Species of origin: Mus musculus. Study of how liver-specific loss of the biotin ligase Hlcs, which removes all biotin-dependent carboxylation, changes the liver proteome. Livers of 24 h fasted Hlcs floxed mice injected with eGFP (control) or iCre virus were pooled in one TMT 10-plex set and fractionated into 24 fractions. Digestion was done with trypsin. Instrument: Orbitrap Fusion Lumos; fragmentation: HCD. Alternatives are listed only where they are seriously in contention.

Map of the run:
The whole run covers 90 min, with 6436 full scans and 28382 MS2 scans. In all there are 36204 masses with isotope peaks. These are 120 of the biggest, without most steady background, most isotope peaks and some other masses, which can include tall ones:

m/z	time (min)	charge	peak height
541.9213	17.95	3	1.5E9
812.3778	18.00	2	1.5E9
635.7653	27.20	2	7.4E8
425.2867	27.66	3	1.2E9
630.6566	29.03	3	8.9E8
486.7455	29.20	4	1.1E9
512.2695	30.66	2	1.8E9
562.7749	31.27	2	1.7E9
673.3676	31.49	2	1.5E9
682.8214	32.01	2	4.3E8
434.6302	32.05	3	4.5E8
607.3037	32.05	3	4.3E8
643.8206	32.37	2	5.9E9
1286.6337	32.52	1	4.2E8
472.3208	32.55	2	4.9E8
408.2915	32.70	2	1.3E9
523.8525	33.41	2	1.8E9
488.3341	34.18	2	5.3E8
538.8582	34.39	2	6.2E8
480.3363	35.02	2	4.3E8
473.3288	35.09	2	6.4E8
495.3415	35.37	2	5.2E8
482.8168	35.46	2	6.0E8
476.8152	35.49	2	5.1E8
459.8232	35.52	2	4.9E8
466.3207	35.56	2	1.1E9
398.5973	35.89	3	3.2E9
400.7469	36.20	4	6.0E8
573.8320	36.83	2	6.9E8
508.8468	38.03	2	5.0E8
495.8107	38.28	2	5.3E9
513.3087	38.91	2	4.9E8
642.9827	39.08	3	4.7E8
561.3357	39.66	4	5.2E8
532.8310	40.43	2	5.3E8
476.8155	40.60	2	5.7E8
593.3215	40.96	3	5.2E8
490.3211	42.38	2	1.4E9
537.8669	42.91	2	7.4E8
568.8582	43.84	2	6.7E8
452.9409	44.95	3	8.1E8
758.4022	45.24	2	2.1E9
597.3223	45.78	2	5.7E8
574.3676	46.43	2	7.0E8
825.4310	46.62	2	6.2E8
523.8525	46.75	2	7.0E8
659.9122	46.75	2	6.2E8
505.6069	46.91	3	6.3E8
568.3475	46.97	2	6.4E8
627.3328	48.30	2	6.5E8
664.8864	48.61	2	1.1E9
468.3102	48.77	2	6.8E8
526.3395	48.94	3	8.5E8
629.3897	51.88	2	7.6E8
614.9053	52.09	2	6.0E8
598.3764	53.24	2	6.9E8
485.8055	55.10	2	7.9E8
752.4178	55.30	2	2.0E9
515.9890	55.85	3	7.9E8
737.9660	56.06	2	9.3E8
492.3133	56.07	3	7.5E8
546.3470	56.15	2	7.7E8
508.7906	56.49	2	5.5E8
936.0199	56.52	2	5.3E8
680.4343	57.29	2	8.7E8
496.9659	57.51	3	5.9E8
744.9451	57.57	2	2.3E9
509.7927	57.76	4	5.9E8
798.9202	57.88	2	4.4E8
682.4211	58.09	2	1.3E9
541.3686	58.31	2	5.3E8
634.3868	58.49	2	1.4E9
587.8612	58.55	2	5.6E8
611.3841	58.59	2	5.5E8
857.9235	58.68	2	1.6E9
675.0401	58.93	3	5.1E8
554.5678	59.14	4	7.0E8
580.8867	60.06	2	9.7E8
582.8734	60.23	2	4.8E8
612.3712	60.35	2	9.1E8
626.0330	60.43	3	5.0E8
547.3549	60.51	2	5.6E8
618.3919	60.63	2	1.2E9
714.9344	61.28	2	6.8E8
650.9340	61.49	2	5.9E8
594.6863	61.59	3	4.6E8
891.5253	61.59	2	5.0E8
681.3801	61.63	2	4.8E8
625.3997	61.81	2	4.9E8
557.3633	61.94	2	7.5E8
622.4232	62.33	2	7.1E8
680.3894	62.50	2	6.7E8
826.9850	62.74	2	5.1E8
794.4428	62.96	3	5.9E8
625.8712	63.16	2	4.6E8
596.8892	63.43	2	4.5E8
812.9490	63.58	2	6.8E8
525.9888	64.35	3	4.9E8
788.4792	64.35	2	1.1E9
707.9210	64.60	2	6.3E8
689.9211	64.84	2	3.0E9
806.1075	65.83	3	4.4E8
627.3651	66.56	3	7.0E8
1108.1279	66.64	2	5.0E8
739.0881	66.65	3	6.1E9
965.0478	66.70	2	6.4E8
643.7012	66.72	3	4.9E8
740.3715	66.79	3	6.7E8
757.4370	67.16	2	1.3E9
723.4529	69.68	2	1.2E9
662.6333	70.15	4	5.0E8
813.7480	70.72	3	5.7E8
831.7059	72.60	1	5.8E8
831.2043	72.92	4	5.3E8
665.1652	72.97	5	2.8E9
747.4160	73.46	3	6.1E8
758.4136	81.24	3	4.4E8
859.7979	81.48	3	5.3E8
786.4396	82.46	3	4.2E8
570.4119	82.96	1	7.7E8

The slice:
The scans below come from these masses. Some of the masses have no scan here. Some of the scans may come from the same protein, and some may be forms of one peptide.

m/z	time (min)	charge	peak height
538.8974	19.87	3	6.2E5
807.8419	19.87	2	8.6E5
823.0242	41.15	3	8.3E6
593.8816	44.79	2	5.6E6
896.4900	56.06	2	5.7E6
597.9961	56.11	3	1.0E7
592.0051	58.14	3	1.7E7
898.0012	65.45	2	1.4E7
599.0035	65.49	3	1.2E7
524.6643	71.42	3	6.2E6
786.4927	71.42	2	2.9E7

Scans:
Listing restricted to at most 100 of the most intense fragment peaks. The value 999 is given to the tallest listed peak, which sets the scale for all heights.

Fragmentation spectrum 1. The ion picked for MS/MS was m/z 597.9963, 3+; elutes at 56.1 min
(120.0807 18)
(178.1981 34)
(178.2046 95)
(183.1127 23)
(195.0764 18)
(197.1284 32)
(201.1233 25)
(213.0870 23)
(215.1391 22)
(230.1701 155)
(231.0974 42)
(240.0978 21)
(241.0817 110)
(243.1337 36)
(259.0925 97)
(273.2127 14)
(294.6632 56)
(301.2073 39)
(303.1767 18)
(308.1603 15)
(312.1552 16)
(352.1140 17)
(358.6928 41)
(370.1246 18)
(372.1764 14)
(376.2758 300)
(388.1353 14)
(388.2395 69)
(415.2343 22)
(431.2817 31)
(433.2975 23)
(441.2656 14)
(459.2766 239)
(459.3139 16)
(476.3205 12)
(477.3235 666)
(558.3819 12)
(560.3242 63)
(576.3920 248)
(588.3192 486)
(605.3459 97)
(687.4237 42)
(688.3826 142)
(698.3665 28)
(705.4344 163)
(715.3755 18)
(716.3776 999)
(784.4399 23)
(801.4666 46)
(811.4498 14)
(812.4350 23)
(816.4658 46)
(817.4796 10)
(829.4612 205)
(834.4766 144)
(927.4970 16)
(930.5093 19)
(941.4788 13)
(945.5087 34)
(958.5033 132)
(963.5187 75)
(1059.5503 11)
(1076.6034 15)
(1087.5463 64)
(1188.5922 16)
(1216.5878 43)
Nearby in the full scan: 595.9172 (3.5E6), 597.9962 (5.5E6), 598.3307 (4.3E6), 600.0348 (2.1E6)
First choice: (tmt)-ASAEQIEEEVTK(tmt) [99%]
Protein: Histidine--tRNA ligase, cytoplasmic (Hars1, Q61035)
Annotation:
int(VT-18) 183.1127
int(VT) 201.1233
int(IE-28) 215.1391
tag ion 230.1701
int(EE-28) 231.0974
int(EE-18) 241.0817
int(IE) 243.1337
int(EE) 259.0925
a1 273.2127
b1 301.2073
int(EEE-18) 370.1246
int(IEE) 372.1764
y1 376.2758
int(EEE) 388.1353
b2 388.2395
a3 431.2817
b3-18 441.2656
b3 459.2766
y2-18 459.3139
y2 477.3235
y3-18 558.3819
a4 560.3242
y3 576.3920
b4 588.3192
y4-18 687.4237
a5 688.3826
b5-18 698.3665
y4 705.4344
b5 716.3776
a6 801.4666
b6-18 811.4498
b6-17 812.4350
y5-18 816.4658
b6 829.4612
y5 834.4766
a7 930.5093
b7-17 941.4788
y6-18 945.5087
b7 958.5033
y6 963.5187
a8 1059.5503
y7 1076.6034
b8 1087.5463
a9 1188.5922
b9 1216.5878

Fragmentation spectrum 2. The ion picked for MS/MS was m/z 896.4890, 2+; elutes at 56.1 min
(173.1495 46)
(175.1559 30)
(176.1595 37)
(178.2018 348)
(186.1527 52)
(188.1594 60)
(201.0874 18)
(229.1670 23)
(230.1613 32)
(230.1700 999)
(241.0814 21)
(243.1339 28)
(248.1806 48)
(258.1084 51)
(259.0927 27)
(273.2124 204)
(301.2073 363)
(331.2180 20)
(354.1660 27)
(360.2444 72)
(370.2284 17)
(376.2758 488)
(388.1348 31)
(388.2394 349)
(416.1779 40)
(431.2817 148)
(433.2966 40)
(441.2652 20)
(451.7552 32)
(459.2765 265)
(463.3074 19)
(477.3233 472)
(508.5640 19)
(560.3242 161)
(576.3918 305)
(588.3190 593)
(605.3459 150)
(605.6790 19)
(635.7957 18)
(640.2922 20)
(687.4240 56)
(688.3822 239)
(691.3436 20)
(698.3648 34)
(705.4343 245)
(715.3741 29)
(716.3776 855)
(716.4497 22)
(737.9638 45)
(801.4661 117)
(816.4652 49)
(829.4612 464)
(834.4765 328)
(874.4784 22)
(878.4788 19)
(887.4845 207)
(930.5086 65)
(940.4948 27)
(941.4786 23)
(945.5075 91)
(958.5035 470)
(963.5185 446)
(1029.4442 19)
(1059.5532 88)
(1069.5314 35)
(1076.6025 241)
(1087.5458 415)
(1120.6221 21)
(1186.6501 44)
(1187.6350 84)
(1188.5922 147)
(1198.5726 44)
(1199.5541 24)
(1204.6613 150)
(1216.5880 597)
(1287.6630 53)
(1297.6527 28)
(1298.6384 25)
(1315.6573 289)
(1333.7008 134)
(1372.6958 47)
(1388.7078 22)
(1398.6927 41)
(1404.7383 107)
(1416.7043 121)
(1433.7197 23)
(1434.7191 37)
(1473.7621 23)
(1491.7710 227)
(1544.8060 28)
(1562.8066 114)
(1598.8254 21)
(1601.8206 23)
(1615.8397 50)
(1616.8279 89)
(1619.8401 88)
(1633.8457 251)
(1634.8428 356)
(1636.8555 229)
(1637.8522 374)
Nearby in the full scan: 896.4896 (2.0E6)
Same neutral mass as scan 1, in a different charge state and at about the same time. Recurring here: that scan's b9, y1, y2, y3, y4, y5, y6 and y7.
First choice: (tmt)-ASAEQIEEEVTK(tmt) [99%]
Protein: Histidine--tRNA ligase, cytoplasmic (Hars1, Q61035)
Annotation:
int(AE) 201.0874
tag ion 230.1700
int(EE-18) 241.0814
int(IE) 243.1339
int(EQ) 258.1084
int(EE) 259.0927
a1 273.2124
b1 301.2073
a2 360.2444
b2-18 370.2284
y1 376.2758
int(EEE) 388.1348
b2 388.2394
int(SAEQ) 416.1779
a3 431.2817
b3-18 441.2652
b3 459.2765
y2 477.3233
a4 560.3242
y3 576.3918
b4 588.3190
y4-18 687.4240
a5 688.3822
b5-18 698.3648
y4 705.4343
b5 716.3776
a6 801.4661
y5-18 816.4652
b6 829.4612
y5 834.4765
parent-18(2+) 887.4845
a7 930.5086
b7-18 940.4948
b7-17 941.4786
y6-18 945.5075
b7 958.5035
y6 963.5185
a8 1059.5532
b8-18 1069.5314
y7 1076.6025
b8 1087.5458
y8-18 1186.6501
y8-17 1187.6350
a9 1188.5922
b9-18 1198.5726
b9-17 1199.5541
y8 1204.6613
b9 1216.5880
a10 1287.6630
b10-18 1297.6527
b10-17 1298.6384
b10 1315.6573
y9 1333.7008
a11 1388.7078
b11-18 1398.6927
y10 1404.7383
b11 1416.7043
y11-18 1473.7621
y11 1491.7710

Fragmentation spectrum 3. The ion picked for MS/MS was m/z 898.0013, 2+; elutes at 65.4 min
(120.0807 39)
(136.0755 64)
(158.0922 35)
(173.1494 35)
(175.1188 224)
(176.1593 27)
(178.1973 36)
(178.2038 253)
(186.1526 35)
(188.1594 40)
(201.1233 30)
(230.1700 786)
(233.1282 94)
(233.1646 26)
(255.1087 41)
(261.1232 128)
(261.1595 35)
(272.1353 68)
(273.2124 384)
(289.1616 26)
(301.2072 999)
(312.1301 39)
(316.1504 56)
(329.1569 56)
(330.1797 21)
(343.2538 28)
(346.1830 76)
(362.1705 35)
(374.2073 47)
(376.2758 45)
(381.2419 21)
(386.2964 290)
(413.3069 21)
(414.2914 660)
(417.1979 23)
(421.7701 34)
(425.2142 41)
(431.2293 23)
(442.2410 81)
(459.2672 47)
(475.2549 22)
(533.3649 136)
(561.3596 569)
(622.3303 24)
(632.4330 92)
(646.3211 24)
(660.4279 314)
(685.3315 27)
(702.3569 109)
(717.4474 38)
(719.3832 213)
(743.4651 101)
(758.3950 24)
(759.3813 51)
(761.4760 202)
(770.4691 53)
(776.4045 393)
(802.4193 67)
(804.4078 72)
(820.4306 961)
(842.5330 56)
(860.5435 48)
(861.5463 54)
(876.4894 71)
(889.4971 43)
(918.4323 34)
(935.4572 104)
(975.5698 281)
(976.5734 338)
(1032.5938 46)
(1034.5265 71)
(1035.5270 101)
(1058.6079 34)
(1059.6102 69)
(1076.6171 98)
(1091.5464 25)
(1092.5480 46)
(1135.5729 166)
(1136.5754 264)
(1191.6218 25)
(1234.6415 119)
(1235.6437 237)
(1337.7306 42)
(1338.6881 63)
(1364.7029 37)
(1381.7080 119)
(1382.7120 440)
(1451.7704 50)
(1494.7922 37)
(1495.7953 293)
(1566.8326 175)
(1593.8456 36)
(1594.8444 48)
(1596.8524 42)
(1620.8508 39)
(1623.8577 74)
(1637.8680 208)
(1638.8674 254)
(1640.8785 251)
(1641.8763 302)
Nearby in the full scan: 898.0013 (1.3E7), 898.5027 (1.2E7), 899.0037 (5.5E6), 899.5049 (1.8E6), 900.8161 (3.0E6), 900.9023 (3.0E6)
First choice: (tmt)-AIFVTVDTPYLGNR [99%]
Protein: 2-Hydroxyacid oxidase 1 (Hao1, Q9WU19)
Annotation:
imm. F 120.0807
imm. Y 136.0755
y1-17 158.0922
y1 175.1188
int(VT) 201.1233
tag ion 230.1700
int(PY-28) 233.1282
int(IF-28) 233.1646
int(PY) 261.1232
int(IF) 261.1595
y2-17 272.1353
a1 273.2124
y2 289.1616
b1 301.2072
int(TVD) 316.1504
y3-17 329.1569
y3 346.1830
int(TPY) 362.1705
int(PYL) 374.2073
a2 386.2964
b2 414.2914
int(TVDT) 417.1979
int(PYLG) 431.2293
y4-17 442.2410
y4 459.2672
int(TPYL) 475.2549
a3 533.3649
b3 561.3596
y5 622.3303
a4 632.4330
b4 660.4279
y6-17 702.3569
y6 719.3832
b5-18 743.4651
b5 761.4760
y7-18 802.4193
y7 820.4306
b6-18 842.5330
b6 860.5435
y8-17 918.4323
y8 935.4572
b7 975.5698
b7 13C 976.5734
y9 1034.5265
b8-18 1058.6079
b8 1076.6171
y10 1135.5729
y11 1234.6415
y12 1381.7080
y13 1494.7922

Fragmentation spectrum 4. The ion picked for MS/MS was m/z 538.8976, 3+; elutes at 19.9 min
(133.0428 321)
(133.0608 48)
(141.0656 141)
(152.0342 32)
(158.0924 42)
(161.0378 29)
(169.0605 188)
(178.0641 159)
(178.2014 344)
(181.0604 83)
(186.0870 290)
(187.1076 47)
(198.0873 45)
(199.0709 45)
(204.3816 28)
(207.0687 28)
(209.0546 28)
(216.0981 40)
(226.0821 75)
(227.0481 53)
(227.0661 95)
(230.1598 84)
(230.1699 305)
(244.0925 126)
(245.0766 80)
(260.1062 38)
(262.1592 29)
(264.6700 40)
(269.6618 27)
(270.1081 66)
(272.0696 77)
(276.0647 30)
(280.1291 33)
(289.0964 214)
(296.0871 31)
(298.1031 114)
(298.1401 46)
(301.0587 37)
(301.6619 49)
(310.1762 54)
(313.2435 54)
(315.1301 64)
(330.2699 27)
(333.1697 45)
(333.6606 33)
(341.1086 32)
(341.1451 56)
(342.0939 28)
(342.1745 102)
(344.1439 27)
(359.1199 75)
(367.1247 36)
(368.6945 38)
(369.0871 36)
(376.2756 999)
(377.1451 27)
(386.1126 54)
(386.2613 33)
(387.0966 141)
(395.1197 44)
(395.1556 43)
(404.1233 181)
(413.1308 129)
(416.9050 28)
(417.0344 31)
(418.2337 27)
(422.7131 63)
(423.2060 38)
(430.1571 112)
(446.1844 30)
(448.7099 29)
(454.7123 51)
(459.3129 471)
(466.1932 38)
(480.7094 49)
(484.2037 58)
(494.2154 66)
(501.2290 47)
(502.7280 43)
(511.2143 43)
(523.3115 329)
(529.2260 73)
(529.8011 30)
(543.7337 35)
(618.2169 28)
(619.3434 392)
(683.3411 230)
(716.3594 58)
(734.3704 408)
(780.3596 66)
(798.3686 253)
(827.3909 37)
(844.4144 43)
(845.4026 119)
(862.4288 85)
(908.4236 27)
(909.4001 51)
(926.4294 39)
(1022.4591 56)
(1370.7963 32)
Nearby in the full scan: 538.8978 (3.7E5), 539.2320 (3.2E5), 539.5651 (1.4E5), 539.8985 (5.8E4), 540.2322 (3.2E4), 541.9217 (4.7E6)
First choice: ANEDVC(cam)QDC(cam)M(ox)K(tmt) [99%]
Protein: Prosaposin (Psap, Q61207)
Annotation:
imm. C(cam) 133.0428
a2 158.0924
b2-17 169.0605
b2 186.0870
y2-64(2+) 230.1598
tag ion 230.1699
y2(2+) 262.1592
b3-17 298.1031
y3-64(2+) 310.1762
b3 315.1301
y3-17(2+) 333.6606
int(NED-18) 341.1086
y3(2+) 342.1745
int(EDV) 344.1439
int(NED) 359.1199
y1 376.2756
int(C(cam)QD) 404.1233
b4-17 413.1308
b4 430.1571
y5-18(2+) 454.7123
y2-64 459.3129
a5 501.2290
b5-18 511.2143
y2 523.3115
b5 529.2260
y6(2+) 543.7337
y3-64 619.3434
y3 683.3411
y4-64 734.3704
y4-18 780.3596
y4 798.3686
y5-64 862.4288
y5-18 908.4236
y5-17 909.4001
y5 926.4294
y6-64 1022.4591

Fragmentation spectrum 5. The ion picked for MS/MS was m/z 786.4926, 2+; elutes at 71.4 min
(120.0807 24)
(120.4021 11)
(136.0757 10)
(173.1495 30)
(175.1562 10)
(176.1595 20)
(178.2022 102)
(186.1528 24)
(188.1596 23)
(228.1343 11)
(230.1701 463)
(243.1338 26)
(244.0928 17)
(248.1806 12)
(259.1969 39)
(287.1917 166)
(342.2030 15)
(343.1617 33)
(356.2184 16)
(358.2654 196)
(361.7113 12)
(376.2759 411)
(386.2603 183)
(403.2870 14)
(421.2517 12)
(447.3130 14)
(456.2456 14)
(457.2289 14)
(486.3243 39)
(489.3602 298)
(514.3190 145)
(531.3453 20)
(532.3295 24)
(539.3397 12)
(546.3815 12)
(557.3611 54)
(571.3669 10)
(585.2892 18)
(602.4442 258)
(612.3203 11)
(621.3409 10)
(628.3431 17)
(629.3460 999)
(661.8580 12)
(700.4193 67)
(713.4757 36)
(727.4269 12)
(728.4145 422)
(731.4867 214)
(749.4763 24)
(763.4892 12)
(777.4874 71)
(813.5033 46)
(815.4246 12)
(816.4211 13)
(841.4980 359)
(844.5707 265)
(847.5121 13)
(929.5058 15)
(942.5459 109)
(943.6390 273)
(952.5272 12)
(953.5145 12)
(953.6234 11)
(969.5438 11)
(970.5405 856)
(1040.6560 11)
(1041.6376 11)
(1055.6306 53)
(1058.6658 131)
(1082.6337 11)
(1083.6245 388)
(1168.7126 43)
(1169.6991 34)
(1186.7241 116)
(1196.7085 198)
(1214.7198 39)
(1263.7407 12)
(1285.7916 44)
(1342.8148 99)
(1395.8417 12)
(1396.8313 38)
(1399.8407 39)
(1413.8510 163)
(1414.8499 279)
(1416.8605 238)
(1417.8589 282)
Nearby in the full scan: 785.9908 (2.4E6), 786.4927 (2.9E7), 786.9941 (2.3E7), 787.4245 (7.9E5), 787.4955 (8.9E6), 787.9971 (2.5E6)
First choice: (tmt)-GVQDVLEILK(tmt) [99%]
Protein: 2-Hydroxyacid oxidase 1 (Hao1, Q9WU19)
Annotation:
int(VQ) 228.1343
tag ion 230.1701
int(LE) 243.1338
int(QD) 244.0928
a1 259.1969
b1 287.1917
int(VLE) 342.2030
int(VQD) 343.1617
int(LEI) 356.2184
a2 358.2654
y1 376.2759
b2 386.2603
int(QDVL) 456.2456
int(DVLE) 457.2289
a3 486.3243
y2 489.3602
b3 514.3190
y3 602.4442
b4-17 612.3203
b4 629.3460
a5 700.4193
y4-18 713.4757
b5 728.4145
y4 731.4867
parent-18(2+) 777.4874
a6 813.5033
b6 841.4980
y5 844.5707
a7 942.5459
y6 943.6390
b7-18 952.5272
b7-17 953.5145
b7 970.5405
y7-18 1040.6560
y7-17 1041.6376
a8 1055.6306
y7 1058.6658
b8 1083.6245
y8-18 1168.7126
y8-17 1169.6991
y8 1186.7241
b9 1196.7085
y9 1285.7916

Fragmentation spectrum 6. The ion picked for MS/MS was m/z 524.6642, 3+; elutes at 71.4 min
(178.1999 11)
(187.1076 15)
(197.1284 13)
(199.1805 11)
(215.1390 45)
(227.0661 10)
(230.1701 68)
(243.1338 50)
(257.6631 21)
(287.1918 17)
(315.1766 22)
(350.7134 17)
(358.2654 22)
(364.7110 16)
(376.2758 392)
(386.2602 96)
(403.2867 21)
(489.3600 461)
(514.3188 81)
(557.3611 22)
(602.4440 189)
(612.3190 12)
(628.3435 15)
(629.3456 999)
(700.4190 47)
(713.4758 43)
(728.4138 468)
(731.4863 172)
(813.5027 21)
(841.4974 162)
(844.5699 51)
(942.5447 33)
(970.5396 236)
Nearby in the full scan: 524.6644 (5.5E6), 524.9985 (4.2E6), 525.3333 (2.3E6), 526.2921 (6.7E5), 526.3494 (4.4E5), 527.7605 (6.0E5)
Same neutral mass as scan 5, at another charge and at about the same time. The peaks in common include that scan's b5, b6, b7, y1, y2, y3, y4 and y5.
First choice: (tmt)-GVQDVLEILK(tmt) [99%]
Protein: 2-Hydroxyacid oxidase 1 (Hao1, Q9WU19)
Annotation:
int(LE-28) 215.1390
tag ion 230.1701
int(LE) 243.1338
b1 287.1918
a2 358.2654
y1 376.2758
b2 386.2602
y2 489.3600
b3 514.3188
y3 602.4440
b4-17 612.3190
b4 629.3456
a5 700.4190
y4-18 713.4758
b5 728.4138
y4 731.4863
a6 813.5027
b6 841.4974
y5 844.5699
a7 942.5447
b7 970.5396

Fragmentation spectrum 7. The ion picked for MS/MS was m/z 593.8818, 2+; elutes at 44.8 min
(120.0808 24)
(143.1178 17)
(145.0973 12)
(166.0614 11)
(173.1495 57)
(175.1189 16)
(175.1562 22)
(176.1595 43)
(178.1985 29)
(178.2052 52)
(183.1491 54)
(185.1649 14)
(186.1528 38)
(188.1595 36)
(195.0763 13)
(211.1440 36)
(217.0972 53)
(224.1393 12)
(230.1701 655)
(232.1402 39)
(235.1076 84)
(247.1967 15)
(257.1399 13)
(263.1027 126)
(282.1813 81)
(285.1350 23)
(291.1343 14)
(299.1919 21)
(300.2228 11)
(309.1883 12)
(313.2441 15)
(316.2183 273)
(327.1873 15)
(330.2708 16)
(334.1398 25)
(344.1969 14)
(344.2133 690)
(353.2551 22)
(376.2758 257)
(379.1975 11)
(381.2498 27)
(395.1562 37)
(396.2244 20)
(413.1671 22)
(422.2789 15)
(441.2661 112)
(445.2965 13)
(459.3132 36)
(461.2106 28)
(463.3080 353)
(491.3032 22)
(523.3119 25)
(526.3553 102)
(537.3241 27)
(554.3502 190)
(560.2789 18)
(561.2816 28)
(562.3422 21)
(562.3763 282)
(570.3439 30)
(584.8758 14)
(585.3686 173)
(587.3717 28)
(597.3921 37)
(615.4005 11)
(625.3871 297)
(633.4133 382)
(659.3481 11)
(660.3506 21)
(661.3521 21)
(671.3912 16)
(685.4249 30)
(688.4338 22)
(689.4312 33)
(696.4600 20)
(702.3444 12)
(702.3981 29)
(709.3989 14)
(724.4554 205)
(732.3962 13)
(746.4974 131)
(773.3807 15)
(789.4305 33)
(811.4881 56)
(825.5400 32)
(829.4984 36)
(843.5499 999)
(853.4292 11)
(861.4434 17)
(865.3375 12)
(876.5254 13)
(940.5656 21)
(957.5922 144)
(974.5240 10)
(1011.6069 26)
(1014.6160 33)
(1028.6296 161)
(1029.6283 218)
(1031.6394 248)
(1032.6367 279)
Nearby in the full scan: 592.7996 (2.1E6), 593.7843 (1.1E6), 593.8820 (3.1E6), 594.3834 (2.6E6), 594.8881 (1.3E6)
First choice: (tmt)-NPLAVSK(tmt) [99%]
Protein: 2-Hydroxyacid oxidase 1 (Hao1, Q9WU19)
Annotation:
int(PL-28) 183.1491
int(PL) 211.1440
tag ion 230.1701
int(PLA) 282.1813
a1 316.2183
b1 344.2133
y1 376.2758
int(PLAV) 381.2498
y6(2+) 422.2789
b2 441.2661
y2-18 445.2965
y2 463.3080
a3 526.3553
b3-17 537.3241
b3 554.3502
y3 562.3763
parent-18(2+) 584.8758
parent-17(2+) 585.3686
a4 597.3921
y4-18 615.4005
b4 625.3871
y4 633.4133
a5 696.4600
b5 724.4554
y5 746.4974
b6 811.4881
y6-18 825.5400
y6 843.5499

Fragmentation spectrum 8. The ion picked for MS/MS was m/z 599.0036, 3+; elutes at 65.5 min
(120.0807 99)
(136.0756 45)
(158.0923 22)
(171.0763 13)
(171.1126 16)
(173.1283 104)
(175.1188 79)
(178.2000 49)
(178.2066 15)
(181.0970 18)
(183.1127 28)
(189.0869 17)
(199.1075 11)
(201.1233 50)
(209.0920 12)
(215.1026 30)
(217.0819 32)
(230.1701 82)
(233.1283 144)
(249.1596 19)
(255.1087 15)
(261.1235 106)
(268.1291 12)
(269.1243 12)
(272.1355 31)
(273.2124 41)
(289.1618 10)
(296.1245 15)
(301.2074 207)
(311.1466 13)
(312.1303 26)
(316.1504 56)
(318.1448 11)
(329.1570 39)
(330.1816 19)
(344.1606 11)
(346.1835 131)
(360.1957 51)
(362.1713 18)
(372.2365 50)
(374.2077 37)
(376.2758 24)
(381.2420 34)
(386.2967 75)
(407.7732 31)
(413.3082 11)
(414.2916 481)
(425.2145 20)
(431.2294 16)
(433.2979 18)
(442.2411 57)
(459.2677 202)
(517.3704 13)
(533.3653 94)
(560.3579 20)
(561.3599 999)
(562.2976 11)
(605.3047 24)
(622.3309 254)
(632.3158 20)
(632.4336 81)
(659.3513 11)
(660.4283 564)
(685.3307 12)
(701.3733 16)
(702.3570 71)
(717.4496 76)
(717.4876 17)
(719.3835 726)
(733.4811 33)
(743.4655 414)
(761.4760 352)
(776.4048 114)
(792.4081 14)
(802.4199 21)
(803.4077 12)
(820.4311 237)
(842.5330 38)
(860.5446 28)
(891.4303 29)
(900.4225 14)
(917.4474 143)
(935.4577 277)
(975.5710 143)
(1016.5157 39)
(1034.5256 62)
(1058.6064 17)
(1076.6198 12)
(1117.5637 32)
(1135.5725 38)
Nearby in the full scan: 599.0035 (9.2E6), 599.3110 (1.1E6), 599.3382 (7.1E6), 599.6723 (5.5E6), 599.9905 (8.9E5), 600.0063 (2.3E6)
Same neutral mass as scan 3, at another charge and at about the same time. Shared peaks include that scan's y3, y4, y5, y6, y7, y8, y9 and y10.
First choice: (tmt)-AIFVTVDTPYLGNR [99%]
Protein: 2-Hydroxyacid oxidase 1 (Hao1, Q9WU19)
Annotation:
imm. F 120.0807
imm. Y 136.0756
y1-17 158.0923
int(LG) 171.1126
int(VT-28) 173.1283
y1 175.1188
int(TP-18) 181.0970
int(VT-18) 183.1127
int(DT-28) 189.0869
int(TP) 199.1075
int(VT) 201.1233
int(VD) 215.1026
int(DT) 217.0819
tag ion 230.1701
int(PY-28) 233.1283
int(PY) 261.1235
y2-17 272.1355
a1 273.2124
y2 289.1618
b1 301.2074
int(TVD) 316.1504
y3-17 329.1570
int(TPY-18) 344.1606
y3 346.1835
y6(2+) 360.1957
int(TPY) 362.1713
int(PYL) 374.2077
a2 386.2967
b2 414.2916
int(PYLG) 431.2294
y4-17 442.2411
y4 459.2677
a3 533.3653
b3 561.3599
y5-17 605.3047
y5 622.3309
a4 632.4336
b4 660.4283
y6-17 702.3570
y6 719.3835
a5 733.4811
b5-18 743.4655
b5 761.4760
y7-18 802.4199
y7-17 803.4077
y7 820.4311
b6-18 842.5330
b6 860.5446
y8-18 917.4474
y8 935.4577
b7 975.5710
y9-18 1016.5157
y9 1034.5256
b8-18 1058.6064
b8 1076.6198
y10-18 1117.5637
y10 1135.5725

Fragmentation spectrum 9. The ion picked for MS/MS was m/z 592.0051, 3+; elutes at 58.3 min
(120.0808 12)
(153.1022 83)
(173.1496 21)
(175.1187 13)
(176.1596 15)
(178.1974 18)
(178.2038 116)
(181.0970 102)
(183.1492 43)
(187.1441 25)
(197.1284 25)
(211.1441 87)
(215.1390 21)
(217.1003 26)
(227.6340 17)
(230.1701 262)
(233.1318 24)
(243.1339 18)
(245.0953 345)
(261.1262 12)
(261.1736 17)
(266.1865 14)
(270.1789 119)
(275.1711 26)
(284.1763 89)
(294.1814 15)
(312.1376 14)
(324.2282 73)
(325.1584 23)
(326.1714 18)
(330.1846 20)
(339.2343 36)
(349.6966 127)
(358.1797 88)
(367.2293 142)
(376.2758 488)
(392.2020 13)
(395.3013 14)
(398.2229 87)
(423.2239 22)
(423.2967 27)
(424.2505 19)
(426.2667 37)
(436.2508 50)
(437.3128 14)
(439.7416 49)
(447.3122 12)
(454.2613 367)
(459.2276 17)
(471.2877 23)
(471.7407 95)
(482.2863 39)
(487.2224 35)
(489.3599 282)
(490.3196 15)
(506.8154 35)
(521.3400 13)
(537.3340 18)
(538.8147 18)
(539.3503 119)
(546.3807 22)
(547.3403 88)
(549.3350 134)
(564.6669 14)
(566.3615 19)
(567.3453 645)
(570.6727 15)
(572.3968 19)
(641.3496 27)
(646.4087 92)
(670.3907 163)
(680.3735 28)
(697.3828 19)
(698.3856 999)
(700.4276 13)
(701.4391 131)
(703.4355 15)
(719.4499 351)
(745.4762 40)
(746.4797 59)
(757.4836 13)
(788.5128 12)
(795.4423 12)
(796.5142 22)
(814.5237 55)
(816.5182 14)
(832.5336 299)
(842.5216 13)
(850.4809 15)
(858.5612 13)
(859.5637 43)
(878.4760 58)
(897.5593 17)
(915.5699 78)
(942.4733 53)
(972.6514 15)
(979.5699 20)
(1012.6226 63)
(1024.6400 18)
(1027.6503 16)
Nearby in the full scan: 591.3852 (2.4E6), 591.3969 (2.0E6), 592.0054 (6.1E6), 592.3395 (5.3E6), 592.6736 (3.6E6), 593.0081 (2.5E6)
First choice: (tmt)-HSLMPM(ox)LETLK(tmt) [99%]
Protein: Apolipoprotein A-I (Apoa1, Q00623)
Annotation:
int(TL-28) 187.1441
int(TL-18) 197.1284
int(TL) 215.1390
int(PM(ox)-28) 217.1003
b2(2+) 227.6340
tag ion 230.1701
int(M(ox)L-28) 233.1318
int(LE) 243.1339
int(PM(ox)) 245.0953
int(M(ox)L) 261.1262
b3-18(2+) 275.1711
b3(2+) 284.1763
a1 339.2343
b4(2+) 349.6966
int(PM(ox)L) 358.1797
b1 367.2293
y1 376.2758
b5(2+) 398.2229
a2 426.2667
b2-18 436.2508
b2 454.2613
b6(2+) 471.7407
int(PM(ox)LE) 487.2224
y2 489.3599
y7-64(2+) 506.8154
y7(2+) 538.8147
a3 539.3503
b3-18 549.3350
b3 567.3453
parent-64(3+) 570.6727
y3-18 572.3968
a4 670.3907
b4-18 680.3735
b4 698.3856
y4-18 701.4391
y4 719.4499
b5 795.4423
y5-18 814.5237
y5 832.5336
b6-64 878.4760
y6-64 915.5699
b6 942.4733
y6 979.5699
y7-64 1012.6226

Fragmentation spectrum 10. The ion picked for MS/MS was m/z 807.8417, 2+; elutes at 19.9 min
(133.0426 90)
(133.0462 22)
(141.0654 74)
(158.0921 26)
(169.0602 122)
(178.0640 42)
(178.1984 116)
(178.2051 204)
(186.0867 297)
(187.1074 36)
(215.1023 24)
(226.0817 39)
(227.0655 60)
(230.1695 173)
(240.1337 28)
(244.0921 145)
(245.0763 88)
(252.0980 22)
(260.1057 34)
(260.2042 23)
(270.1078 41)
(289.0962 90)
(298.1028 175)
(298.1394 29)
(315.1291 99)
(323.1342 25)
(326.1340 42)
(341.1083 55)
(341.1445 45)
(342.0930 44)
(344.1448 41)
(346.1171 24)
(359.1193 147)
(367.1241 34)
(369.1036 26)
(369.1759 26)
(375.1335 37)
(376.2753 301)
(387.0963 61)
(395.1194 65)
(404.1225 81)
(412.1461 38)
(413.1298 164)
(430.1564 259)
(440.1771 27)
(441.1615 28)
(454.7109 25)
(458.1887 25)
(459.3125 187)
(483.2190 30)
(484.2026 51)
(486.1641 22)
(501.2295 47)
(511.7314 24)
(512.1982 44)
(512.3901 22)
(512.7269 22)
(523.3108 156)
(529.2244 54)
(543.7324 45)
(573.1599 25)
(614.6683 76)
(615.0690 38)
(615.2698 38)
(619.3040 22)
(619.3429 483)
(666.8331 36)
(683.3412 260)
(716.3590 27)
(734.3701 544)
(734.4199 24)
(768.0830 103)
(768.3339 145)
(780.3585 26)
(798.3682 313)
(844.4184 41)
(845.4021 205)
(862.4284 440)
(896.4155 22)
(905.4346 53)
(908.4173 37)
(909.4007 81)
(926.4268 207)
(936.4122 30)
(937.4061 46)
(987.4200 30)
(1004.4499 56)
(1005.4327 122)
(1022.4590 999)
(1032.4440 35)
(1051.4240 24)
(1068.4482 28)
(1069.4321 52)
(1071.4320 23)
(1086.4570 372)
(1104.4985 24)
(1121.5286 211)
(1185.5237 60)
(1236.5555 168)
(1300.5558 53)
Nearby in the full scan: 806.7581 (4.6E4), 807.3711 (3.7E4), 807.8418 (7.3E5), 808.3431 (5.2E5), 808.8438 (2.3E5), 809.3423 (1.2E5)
Same neutral mass as scan 4, at another charge and at about the same time. The peaks in common include scan 4's b4, b5, y1, y2, y3, y4, y5 and y6(2+).
First choice: ANEDVC(cam)QDC(cam)M(ox)K(tmt) [99%]
Protein: Prosaposin (Psap, Q61207)
Annotation:
imm. C(cam) 133.0426
a2 158.0921
b2-17 169.0602
b2 186.0867
tag ion 230.1695
b3-17 298.1028
b3 315.1291
int(EDV-18) 326.1340
int(NED-18) 341.1083
int(EDV) 344.1448
int(NED) 359.1193
int(DVC(cam)) 375.1335
y1 376.2753
int(C(cam)QD) 404.1225
b4-18 412.1461
b4-17 413.1298
b4 430.1564
y5-18(2+) 454.7109
int(NEDV) 458.1887
y2-64 459.3125
a5 501.2295
y6-64(2+) 511.7314
b5-17 512.1982
y2 523.3108
b5 529.2244
y6(2+) 543.7324
y3-64 619.3429
y3 683.3412
y4-64 734.3701
y4-18 780.3585
y4 798.3682
y5-64 862.4284
y5-18 908.4173
y5-17 909.4007
y5 926.4268
y6-64 1022.4590
y6-18 1068.4482
y6-17 1069.4321
y6 1086.4570
y7-64 1121.5286
y7 1185.5237
y8-64 1236.5555
y8 1300.5558

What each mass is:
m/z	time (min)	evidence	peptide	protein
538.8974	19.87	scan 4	ANEDVC(cam)QDC(cam)M(ox)K(tmt)	Psap
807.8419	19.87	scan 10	ANEDVC(cam)QDC(cam)M(ox)K(tmt)	Psap
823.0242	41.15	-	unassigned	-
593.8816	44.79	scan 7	(tmt)-NPLAVSK(tmt)	Hao1
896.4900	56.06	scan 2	(tmt)-ASAEQIEEEVTK(tmt)	Hars1
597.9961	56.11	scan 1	(tmt)-ASAEQIEEEVTK(tmt)	Hars1
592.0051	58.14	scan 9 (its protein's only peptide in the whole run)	(tmt)-HSLMPM(ox)LETLK(tmt)	Apoa1 (rests on one peptide)
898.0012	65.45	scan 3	(tmt)-AIFVTVDTPYLGNR	Hao1
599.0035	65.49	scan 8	(tmt)-AIFVTVDTPYLGNR	Hao1
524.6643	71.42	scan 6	(tmt)-GVQDVLEILK(tmt)	Hao1
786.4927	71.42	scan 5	(tmt)-GVQDVLEILK(tmt)	Hao1

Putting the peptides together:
- Scans 3, 5, 6, 7 and 8: 3 peptides of 2-Hydroxyacid oxidase 1 (Hao1, Q9WU19). These scans cover residues 154-167, 328-337 and 363-369 of its 370 residues.